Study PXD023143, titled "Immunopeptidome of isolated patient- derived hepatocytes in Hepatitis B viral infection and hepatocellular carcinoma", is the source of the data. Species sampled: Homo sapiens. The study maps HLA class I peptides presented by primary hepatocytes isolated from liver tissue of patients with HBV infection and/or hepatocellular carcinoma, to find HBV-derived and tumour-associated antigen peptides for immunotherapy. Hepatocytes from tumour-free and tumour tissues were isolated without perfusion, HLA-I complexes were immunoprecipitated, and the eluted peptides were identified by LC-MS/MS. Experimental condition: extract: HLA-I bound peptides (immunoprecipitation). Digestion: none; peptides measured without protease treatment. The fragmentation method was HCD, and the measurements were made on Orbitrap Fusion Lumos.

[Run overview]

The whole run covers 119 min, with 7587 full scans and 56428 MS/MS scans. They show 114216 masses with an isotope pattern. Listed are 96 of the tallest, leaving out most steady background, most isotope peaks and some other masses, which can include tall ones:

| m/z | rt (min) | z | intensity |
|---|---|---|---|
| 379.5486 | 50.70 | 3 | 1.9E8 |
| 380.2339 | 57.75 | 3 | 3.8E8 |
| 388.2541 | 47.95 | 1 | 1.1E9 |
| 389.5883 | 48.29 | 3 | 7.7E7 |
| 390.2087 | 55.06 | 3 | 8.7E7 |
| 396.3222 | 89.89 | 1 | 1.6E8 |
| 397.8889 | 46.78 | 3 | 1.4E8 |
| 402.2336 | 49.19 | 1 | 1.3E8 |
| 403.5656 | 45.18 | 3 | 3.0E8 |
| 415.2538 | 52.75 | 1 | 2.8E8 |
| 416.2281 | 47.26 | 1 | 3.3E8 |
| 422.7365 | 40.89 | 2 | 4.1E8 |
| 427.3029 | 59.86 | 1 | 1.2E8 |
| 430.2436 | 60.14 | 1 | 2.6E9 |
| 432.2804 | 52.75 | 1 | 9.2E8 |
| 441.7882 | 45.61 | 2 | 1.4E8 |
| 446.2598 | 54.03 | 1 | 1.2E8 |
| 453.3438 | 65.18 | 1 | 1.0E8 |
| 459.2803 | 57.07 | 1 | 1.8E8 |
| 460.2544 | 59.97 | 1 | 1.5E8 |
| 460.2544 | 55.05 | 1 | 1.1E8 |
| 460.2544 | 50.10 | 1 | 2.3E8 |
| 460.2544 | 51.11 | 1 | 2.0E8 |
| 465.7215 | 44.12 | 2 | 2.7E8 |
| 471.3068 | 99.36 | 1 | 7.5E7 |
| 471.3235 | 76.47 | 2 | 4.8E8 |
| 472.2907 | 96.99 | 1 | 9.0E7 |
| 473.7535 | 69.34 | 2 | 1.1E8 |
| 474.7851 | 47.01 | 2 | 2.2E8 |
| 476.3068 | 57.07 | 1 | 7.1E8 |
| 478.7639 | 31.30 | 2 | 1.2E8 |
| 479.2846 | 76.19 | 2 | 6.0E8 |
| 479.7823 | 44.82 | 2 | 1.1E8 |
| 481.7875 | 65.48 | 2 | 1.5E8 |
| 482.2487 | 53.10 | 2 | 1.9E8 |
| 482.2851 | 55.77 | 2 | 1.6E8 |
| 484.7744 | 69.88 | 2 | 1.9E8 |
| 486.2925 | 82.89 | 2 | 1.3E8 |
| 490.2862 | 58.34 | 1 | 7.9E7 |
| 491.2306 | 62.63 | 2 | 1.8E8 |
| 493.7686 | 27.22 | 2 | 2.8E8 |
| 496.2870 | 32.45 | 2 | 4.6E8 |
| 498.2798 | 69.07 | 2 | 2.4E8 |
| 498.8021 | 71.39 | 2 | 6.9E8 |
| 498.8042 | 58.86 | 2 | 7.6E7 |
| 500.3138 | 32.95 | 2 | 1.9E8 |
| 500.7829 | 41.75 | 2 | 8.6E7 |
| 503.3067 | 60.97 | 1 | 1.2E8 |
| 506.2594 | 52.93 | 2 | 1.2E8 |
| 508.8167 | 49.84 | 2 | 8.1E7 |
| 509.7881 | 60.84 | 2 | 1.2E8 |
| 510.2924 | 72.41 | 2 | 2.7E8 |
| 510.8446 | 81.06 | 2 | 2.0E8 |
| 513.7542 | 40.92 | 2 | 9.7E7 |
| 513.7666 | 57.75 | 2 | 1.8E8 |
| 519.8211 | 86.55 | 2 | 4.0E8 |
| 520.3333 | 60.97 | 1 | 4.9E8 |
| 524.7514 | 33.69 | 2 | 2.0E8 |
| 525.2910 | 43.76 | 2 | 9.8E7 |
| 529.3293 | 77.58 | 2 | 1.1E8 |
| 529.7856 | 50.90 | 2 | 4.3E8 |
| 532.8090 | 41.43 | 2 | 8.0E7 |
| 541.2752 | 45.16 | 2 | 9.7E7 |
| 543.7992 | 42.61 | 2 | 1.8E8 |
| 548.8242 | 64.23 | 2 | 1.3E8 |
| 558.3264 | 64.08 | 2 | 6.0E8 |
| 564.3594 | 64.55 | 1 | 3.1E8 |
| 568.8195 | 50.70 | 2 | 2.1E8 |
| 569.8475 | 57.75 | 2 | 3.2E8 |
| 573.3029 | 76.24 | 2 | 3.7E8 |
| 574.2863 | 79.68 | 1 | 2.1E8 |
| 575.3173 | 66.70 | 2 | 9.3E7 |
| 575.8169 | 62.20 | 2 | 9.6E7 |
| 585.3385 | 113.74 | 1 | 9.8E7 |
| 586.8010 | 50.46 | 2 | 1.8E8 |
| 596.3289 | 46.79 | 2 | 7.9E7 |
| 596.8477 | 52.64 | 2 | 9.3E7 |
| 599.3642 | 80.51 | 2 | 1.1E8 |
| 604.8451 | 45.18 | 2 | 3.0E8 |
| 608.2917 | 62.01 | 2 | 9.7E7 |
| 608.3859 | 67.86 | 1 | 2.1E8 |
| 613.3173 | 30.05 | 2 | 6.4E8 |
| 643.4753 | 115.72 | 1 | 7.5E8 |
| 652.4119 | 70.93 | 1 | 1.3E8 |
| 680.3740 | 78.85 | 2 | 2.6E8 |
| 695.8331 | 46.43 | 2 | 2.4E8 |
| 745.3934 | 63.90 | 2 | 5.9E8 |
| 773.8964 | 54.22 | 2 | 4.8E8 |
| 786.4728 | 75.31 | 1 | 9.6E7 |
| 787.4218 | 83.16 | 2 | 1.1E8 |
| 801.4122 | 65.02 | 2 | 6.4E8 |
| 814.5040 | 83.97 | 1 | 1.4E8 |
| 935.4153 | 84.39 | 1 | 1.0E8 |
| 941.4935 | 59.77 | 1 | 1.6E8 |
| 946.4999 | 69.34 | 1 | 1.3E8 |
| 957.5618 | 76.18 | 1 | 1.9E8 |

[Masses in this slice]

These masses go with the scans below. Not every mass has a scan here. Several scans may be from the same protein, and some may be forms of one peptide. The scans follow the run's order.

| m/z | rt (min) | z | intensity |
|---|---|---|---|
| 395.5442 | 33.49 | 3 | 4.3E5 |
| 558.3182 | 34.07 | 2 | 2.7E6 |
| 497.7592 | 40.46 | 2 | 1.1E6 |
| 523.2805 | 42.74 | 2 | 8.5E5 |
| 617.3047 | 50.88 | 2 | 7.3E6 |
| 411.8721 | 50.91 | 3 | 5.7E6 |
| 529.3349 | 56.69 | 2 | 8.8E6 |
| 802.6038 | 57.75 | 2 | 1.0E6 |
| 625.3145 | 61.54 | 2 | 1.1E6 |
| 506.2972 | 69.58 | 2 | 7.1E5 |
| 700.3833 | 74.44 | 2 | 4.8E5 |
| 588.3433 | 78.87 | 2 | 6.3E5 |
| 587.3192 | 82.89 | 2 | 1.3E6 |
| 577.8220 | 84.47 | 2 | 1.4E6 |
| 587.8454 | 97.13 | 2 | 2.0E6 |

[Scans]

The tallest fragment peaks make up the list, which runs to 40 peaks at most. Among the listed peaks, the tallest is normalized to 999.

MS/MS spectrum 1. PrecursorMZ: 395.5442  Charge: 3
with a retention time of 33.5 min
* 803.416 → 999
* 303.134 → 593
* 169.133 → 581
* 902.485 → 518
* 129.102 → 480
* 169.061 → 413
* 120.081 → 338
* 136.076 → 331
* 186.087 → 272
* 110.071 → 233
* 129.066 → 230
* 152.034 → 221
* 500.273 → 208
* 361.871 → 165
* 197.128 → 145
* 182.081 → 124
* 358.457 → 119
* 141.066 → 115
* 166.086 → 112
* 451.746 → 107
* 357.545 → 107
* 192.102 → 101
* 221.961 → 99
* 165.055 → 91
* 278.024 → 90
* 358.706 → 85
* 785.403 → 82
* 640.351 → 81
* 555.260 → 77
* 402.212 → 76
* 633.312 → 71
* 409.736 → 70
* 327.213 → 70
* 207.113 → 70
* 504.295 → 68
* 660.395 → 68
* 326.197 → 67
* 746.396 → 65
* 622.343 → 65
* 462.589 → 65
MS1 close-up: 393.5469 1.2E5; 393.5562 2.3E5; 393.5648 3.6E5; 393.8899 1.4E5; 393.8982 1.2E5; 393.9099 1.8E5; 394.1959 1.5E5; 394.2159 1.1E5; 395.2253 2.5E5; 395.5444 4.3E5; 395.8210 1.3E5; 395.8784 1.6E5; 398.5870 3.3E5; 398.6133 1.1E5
Matched peaks:
* 182.08 = y1 +Y
* 633.31 = y5
* 746.40 = y6 +L
* 803.42 = y7 +G
* 402.21 = y7(2+)
* 902.49 = y8 +V
* 451.75 = y8(2+)
* 500.27 = y9(2+) +P
* 186.09 = b2 +GQ
* 785.40 = y7-H2O
* 169.06 = b2-NH3
* 169.13 = int. PV-CO
* 197.13 = int. PV
* 327.21 = int. GLR
* 660.40 = int. PVGLRH
* 110.07 = imm. H
* 136.08 = imm. Y
Match: GQPVGLRHTGY - near certain
Source protein: Glutamine--tRNA ligase (QARS1, P47897)

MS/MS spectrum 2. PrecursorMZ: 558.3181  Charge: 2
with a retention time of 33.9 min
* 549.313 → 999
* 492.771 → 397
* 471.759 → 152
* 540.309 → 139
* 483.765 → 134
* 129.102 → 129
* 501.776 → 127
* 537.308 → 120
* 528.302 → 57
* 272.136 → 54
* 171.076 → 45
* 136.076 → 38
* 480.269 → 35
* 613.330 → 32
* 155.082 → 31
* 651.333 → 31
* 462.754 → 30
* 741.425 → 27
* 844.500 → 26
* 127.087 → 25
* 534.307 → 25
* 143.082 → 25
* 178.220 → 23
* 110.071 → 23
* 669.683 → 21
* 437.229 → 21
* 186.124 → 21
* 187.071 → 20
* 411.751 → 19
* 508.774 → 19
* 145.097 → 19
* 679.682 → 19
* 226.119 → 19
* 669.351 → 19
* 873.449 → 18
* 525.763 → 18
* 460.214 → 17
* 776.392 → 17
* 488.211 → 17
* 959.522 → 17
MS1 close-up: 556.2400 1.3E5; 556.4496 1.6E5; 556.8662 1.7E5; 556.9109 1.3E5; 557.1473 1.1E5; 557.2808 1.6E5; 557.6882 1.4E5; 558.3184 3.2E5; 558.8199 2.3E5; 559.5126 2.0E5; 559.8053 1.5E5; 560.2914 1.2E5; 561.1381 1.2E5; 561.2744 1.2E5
Matched peaks:
* 844.50 = y7
* 959.52 = y8 +D
* 480.27 = y8(2+)
* 272.14 = b2 +RD
* 488.21 = b4 +SE
* 492.77 = b8(2+)
* 471.76 = y8-NH3(2+)
* 483.77 = b8-H2O(2+)
* 460.21 = a4
* 549.31 = parent-H2O(2+)
Match: RDSERALRL - very likely
Source protein: Pleckstrin homology-like domain family B member 2 (PHLDB2, Q86SQ0)

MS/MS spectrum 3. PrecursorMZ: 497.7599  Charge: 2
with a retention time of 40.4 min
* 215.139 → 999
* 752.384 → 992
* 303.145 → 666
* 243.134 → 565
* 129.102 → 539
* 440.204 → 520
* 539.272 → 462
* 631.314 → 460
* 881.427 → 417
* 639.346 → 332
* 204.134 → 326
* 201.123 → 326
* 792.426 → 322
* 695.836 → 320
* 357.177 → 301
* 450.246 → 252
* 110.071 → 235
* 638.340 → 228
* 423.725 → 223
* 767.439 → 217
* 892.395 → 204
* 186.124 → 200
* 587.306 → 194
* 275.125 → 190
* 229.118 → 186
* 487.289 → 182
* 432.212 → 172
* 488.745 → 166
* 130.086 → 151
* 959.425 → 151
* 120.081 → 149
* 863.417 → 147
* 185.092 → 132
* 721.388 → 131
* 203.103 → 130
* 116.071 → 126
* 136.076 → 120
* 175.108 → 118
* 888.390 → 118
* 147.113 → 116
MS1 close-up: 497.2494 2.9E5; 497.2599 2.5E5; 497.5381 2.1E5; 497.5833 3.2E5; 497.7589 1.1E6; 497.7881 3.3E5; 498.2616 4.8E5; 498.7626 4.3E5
Matched peaks:
* 303.15 = y2 +HF
* 440.20 = y3 +H
* 539.27 = y4 +V
* 638.34 = y5 +V
* 752.38 = y6 +N
* 881.43 = y7 +E
* 243.13 = b2 +LE
* 357.18 = b3 +N
* 863.42 = y7-H2O
* 432.21 = y7-H2O(2+)
* 215.14 = a2
* 275.13 = int. HH
* 450.25 = int. NVVH
* 110.07 = imm. H
* 120.08 = imm. F
Match: LENVVHHF - near certain
Source protein: Inositol hexakisphosphate kinase 1 (IP6K1, Q92551)

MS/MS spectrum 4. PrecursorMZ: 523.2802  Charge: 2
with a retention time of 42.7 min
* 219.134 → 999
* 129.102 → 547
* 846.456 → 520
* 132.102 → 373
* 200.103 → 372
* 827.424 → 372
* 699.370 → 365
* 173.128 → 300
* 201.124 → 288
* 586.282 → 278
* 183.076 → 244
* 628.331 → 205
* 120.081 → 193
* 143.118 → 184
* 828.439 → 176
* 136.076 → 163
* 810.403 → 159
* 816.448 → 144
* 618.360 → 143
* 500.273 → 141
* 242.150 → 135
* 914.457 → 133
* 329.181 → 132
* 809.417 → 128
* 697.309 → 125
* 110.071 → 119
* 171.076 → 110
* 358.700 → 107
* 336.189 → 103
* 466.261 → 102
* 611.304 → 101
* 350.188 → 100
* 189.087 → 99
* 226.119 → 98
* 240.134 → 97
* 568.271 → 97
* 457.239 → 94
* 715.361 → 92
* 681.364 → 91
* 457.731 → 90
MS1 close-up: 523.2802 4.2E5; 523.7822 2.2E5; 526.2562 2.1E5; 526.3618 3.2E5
Matched peaks:
* 132.10 = y1 +L
* 219.13 = y2 +S
* 846.46 = y7
* 200.10 = b2 +AQ
* 457.24 = b4 +KE
* 586.28 = b5 +E
* 699.37 = b6 +L
* 350.19 = b6(2+)
* 827.42 = b7 +Q
* 914.46 = b8 +S
* 457.73 = b8(2+)
* 201.12 = y2-H2O
* 329.18 = y3-H2O
* 828.44 = y7-H2O
* 183.08 = b2-NH3
* 568.27 = b5-H2O
* 809.42 = b7-H2O
* 810.40 = b7-NH3
* 242.15 = int. LQ
* 500.27 = int. KEEL
Match: AQKEELQSL - near certain
Source protein: Pre-B-cell leukemia transcription factor-interacting protein 1 (PBXIP1, Q96AQ6)

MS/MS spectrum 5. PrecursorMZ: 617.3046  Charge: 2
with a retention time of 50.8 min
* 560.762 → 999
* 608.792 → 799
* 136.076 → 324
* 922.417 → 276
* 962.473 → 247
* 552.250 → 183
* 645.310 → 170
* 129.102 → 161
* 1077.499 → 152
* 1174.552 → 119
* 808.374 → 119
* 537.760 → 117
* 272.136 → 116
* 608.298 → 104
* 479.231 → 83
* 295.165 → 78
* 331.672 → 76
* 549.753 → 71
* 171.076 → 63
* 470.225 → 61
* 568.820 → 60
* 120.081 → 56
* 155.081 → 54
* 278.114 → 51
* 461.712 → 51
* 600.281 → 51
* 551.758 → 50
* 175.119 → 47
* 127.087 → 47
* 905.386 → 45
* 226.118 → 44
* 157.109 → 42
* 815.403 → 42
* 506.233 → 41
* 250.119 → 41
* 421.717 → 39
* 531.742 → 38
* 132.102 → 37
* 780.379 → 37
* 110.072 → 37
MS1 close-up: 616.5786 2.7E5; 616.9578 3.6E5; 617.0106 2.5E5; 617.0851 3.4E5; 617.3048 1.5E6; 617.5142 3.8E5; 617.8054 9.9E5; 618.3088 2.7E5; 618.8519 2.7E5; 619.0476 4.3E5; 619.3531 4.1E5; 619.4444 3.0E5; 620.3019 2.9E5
Matched peaks:
* 132.10 = y1 +L
* 295.17 = y2 +Y
* 815.40 = y6
* 962.47 = y7 +F
* 1077.50 = y8 +D
* 272.14 = b2 +RD
* 506.23 = b4 +FS
* 331.67 = b5(2+) +R
* 470.23 = b7(2+) +YN
* 551.76 = b8(2+) +Y
* 645.31 = b5-NH3
* 808.37 = b6-NH3
* 922.42 = b7-NH3
* 461.71 = b7-NH3(2+)
* 608.30 = parent-H2O(2+)
* 608.79 = parent-NH3(2+)
* 250.12 = int. YN-CO
* 278.11 = int. YN
* 120.08 = imm. F
* 136.08 = imm. Y
Match: RDFSRYNYL - near certain
Source protein: Unconventional myosin-Ib (MYO1B, O43795)

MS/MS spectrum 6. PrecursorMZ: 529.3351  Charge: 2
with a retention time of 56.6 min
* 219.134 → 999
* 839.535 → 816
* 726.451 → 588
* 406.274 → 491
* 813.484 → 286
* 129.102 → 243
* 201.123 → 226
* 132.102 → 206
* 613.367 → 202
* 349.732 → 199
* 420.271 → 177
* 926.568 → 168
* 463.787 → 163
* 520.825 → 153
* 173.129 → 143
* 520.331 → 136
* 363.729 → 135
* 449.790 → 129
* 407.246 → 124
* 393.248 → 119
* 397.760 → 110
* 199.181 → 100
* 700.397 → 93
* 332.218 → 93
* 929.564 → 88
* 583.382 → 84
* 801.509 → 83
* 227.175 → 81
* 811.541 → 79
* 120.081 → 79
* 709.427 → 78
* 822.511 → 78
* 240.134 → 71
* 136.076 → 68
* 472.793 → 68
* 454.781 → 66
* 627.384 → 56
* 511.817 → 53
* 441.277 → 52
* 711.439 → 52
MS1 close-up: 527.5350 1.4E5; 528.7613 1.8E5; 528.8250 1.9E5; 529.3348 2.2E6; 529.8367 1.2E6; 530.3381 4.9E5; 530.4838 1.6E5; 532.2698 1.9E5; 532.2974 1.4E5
Matched peaks:
* 132.10 = y1 +L
* 219.13 = y2 +S
* 332.22 = y3 +L
* 801.51 = y7
* 929.56 = y8 +Q
* 613.37 = b5
* 726.45 = b6 +L
* 363.73 = b6(2+)
* 839.54 = b7 +L
* 420.27 = b7(2+)
* 926.57 = b8 +S
* 463.79 = b8(2+)
* 201.12 = y2-H2O
* 240.13 = b2-NH3
* 709.43 = b6-NH3
* 822.51 = b7-NH3
* 454.78 = b8-H2O(2+)
* 811.54 = a7
* 520.33 = parent-H2O(2+)
* 520.83 = parent-NH3(2+)
* 199.18 = int. LL-CO
* 227.18 = int. LL
Match: KQKEVLLSL - very likely; else KQVKELISL - long shot
Another sequence also explains some of the peaks.
Source protein: Tryptophan 2,3-dioxygenase (TDO2, P48775)

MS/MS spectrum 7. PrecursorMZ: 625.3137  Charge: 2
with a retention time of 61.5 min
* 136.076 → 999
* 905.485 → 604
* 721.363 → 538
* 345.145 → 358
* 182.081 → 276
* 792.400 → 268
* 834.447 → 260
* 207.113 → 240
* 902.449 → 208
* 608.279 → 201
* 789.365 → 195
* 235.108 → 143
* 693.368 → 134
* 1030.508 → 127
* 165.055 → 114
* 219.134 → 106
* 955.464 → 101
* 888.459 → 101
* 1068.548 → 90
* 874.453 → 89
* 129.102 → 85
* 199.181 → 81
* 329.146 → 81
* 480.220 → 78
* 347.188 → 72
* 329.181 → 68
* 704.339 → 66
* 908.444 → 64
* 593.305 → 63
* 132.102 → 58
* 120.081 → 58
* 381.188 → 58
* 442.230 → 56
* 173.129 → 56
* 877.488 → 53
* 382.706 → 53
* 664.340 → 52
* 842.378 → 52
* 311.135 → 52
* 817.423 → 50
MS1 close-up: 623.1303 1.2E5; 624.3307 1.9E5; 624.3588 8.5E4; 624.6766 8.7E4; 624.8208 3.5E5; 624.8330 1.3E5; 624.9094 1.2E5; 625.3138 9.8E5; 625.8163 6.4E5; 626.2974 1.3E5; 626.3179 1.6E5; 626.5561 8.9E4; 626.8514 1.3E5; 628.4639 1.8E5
Matched peaks:
* 182.08 = y1 +Y
* 345.15 = y2 +Y
* 608.28 = b5
* 721.36 = b6 +I
* 834.45 = b7 +I
* 905.49 = b8 +A
* 1068.55 = b9 +Y
* 704.34 = b6-NH3
* 817.42 = b7-NH3
* 888.46 = b8-NH3
* 693.37 = a6
* 877.49 = a8
* 207.11 = int. AY-CO
* 235.11 = int. AY
* 480.22 = int. HDNI
* 136.08 = imm. Y
Match: LQHDNIIAYY - near certain
Source protein: Serine/threonine-protein kinase Nek9 (NEK9, Q8TD19)

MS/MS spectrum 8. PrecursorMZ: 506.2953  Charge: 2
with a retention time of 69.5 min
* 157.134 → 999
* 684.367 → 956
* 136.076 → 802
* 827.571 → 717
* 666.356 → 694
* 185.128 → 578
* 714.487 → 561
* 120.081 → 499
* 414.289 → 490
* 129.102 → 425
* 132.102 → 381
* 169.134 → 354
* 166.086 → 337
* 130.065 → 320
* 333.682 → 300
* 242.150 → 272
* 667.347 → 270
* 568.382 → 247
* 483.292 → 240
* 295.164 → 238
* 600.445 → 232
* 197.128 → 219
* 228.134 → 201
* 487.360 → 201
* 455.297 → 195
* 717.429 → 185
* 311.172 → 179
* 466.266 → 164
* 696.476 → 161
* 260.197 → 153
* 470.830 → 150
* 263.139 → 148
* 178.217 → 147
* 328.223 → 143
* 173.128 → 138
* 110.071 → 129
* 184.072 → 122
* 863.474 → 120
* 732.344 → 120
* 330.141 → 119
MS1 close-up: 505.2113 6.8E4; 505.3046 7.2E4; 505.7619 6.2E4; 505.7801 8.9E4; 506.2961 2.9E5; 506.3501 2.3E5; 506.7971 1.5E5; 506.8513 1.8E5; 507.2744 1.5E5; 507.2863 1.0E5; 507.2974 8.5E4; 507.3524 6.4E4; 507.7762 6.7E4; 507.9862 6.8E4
Matched peaks:
* 132.10 = y1 +L
* 328.22 = y3 +PV
* 242.15 = b2 +QL
* 483.29 = b4 +LQ
* 684.37 = b6 +SN
* 466.27 = b4-NH3
* 666.36 = b6-H2O
* 667.35 = b6-NH3
* 455.30 = a4
* 311.17 = int. NPV
* 330.14 = int. QSN
Match: QLLQSNPVL - very likely
Source protein: Unconventional myosin-Ib (MYO1B, O43795) (or a close relative)
Probably mixed in: ALLNIKVKL [z=2] - b2 185.13, y2 260.20, y4 487.36, y5 600.45, y6 714.49, y7 827.57

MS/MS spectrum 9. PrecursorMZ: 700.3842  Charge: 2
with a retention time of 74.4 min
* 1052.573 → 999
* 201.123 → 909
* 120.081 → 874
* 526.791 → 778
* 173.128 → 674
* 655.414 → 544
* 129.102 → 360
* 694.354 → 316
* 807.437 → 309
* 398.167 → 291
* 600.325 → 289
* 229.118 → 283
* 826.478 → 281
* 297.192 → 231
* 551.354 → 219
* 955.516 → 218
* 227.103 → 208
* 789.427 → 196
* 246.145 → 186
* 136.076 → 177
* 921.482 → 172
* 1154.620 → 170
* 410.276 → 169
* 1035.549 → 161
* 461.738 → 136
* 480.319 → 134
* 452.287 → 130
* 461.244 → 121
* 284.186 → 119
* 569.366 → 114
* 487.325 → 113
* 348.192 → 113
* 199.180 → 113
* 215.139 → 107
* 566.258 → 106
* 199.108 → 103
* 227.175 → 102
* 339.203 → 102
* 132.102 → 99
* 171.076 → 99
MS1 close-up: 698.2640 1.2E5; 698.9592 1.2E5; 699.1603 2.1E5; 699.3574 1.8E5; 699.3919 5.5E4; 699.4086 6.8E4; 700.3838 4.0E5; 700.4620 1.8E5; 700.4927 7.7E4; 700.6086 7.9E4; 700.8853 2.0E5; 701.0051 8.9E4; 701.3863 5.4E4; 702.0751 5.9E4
Matched peaks:
* 132.10 = y1 +L
* 246.15 = y2 +N
* 487.33 = y4 +KI
* 655.41 = y6 +PA
* 826.48 = y8 +GN
* 955.52 = y9 +E
* 1052.57 = y10 +P
* 526.79 = y10(2+)
* 600.33 = y11(2+) +F
* 201.12 = b2 +SL
* 348.19 = b3 +F
* 1154.62 = b11
* 229.12 = y2-NH3
* 1035.55 = y10-NH3
* 173.13 = a2
* 199.11 = int. PE-CO
* 227.10 = int. PE
* 297.19 = int. PAK
* 398.17 = int. PEGN
* 410.28 = int. PAKI
* 566.26 = int. PEGNPA
* 120.08 = imm. F
Match: SLFPEGNPAKINL - near certain
Source protein: Unconventional myosin-Ib (MYO1B, O43795)

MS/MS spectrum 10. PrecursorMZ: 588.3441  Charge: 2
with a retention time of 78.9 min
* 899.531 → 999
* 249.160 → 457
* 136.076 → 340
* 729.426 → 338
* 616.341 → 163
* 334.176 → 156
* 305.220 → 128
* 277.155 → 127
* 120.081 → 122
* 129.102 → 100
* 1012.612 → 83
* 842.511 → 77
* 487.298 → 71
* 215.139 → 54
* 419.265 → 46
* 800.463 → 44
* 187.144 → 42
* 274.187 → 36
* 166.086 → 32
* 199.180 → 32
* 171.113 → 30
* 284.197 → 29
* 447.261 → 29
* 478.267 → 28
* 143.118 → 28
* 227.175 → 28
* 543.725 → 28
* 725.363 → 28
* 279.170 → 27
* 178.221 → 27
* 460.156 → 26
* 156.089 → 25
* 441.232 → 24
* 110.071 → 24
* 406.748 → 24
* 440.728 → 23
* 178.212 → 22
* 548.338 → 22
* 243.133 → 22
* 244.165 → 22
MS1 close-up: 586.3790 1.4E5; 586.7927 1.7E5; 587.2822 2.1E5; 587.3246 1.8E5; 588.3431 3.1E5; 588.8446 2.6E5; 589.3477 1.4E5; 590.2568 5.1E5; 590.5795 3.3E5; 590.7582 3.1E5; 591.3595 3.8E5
Matched peaks:
* 274.19 = y2 +RV
* 487.30 = y4 +NV
* 616.34 = y5 +E
* 729.43 = y6 +L
* 842.51 = y7 +L
* 899.53 = y8 +G
* 1012.61 = y9 +L
* 277.16 = b2 +YL
* 334.18 = b3 +G
* 447.26 = b4 +L
* 249.16 = a2
* 419.27 = a4
* 143.12 = int. LG-CO
* 171.11 = int. LG
* 199.18 = int. LL-CO
* 215.14 = int. LE-CO
* 227.18 = int. LL
* 243.13 = int. LE
* 284.20 = int. LGL
* 136.08 = imm. Y
Match: YLGLLENVRV - near certain
Source protein: Unconventional myosin-Ib (MYO1B, O43795) (or a close relative)

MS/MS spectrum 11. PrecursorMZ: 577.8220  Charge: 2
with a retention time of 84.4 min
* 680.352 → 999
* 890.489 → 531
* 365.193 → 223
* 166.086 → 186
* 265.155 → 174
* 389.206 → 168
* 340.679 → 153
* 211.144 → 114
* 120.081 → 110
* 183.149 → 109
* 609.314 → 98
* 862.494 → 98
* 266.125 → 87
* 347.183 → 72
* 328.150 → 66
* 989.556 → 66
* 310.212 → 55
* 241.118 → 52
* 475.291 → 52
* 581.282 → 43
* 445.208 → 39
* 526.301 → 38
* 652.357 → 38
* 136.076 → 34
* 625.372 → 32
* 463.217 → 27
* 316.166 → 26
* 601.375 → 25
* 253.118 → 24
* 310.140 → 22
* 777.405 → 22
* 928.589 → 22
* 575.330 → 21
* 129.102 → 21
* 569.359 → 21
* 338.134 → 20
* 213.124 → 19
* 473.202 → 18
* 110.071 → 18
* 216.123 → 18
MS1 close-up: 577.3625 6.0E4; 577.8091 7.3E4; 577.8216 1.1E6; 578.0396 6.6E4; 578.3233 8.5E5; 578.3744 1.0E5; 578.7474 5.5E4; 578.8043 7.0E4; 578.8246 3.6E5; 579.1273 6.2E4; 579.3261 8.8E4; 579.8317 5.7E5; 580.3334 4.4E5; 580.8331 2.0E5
Matched peaks:
* 166.09 = y1 +F
* 265.16 = y2 +V
* 475.29 = y4 +PI
* 266.13 = b2 +HQ
* 365.19 = b3 +V
* 609.31 = b5 +PF
* 680.35 = b6 +A
* 340.68 = b6(2+)
* 777.41 = b7 +P
* 389.21 = b7(2+)
* 890.49 = b8 +I
* 989.56 = b9 +V
* 347.18 = b3-H2O
* 652.36 = a6
* 862.49 = a8
* 183.15 = int. PI-CO
* 211.14 = int. PI
* 310.21 = int. PIV
* 316.17 = int. PFA
* 526.30 = int. PFAPI
* 625.37 = int. PFAPIV
* 110.07 = imm. H
* 120.08 = imm. F
Match: HQVPFAPIVF - near certain
Source protein: Glutamine--tRNA ligase (QARS1, P47897)

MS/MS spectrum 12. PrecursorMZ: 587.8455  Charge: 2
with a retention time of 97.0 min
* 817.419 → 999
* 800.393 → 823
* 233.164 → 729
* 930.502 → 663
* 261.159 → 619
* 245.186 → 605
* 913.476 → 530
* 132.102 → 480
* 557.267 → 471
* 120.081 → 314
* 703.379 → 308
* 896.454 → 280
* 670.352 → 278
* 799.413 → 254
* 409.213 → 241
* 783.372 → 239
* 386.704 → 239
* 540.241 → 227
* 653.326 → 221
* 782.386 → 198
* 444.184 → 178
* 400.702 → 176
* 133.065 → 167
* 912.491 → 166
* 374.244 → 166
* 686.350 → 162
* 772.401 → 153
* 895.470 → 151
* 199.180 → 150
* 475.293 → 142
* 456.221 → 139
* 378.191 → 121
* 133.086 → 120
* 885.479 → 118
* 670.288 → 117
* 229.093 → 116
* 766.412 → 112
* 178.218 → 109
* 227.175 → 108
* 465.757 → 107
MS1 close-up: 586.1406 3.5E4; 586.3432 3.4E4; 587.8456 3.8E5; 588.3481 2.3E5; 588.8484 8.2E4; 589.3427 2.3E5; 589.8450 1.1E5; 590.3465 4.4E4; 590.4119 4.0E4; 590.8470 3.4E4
Matched peaks:
* 132.10 = y1 +L
* 245.19 = y2 +L
* 261.16 = b2 +FL
* 374.24 = b3 +L
* 475.29 = b4 +T
* 703.38 = b6 +NN
* 817.42 = b7 +N
* 930.50 = b8 +L
* 227.18 = y2-H2O
* 686.35 = b6-NH3
* 799.41 = b7-H2O
* 800.39 = b7-NH3
* 912.49 = b8-H2O
* 913.48 = b8-NH3
* 233.16 = a2
* 229.09 = int. NN
* 444.18 = int. TNNN
* 456.22 = int. NNNL
* 120.08 = imm. F
Match: FLLTNNNLLL - near certain
Source protein: Unconventional myosin-Ib (MYO1B, O43795)

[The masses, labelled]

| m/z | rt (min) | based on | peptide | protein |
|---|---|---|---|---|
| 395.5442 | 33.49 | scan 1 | GQPVGLRHTGY | QARS1 |
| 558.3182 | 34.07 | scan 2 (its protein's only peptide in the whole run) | RDSERALRL | PHLDB2 (rests on one peptide) |
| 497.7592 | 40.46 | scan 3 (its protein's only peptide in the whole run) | LENVVHHF | IP6K1 (rests on one peptide) |
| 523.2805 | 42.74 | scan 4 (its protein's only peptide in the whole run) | AQKEELQSL | PBXIP1 (rests on one peptide) |
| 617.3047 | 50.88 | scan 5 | RDFSRYNYL | MYO1B |
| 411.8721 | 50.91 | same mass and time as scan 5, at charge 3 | RDFSRYNYL | MYO1B |
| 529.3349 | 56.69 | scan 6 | KQKEVLLSL | TDO2 |
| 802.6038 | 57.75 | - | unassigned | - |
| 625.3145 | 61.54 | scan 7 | LQHDNIIAYY | NEK9 |
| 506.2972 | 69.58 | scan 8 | QLLQSNPVL | MYO1B (or a close relative) |
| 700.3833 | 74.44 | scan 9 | SLFPEGNPAKINL | MYO1B |
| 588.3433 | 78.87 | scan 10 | YLGLLENVRV | MYO1B (or a close relative) |
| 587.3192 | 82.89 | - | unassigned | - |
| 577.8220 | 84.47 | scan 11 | HQVPFAPIVF | QARS1 |
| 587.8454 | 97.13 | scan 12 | FLLTNNNLLL | MYO1B |

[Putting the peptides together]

- Scans 1 and 11: 2 peptides of Glutamine--tRNA ligase (QARS1, P47897). These scans cover residues 604-613 and 633-643 of its 775 residues.
- Scans 5, 8, 9, 10 and 12: 5 peptides of Unconventional myosin-Ib (MYO1B, O43795). These scans cover residues 141-149, 227-235, 552-564, 618-627 and 1008-1017 of its 1136 residues. 2 of the peptides could also come from a close relative.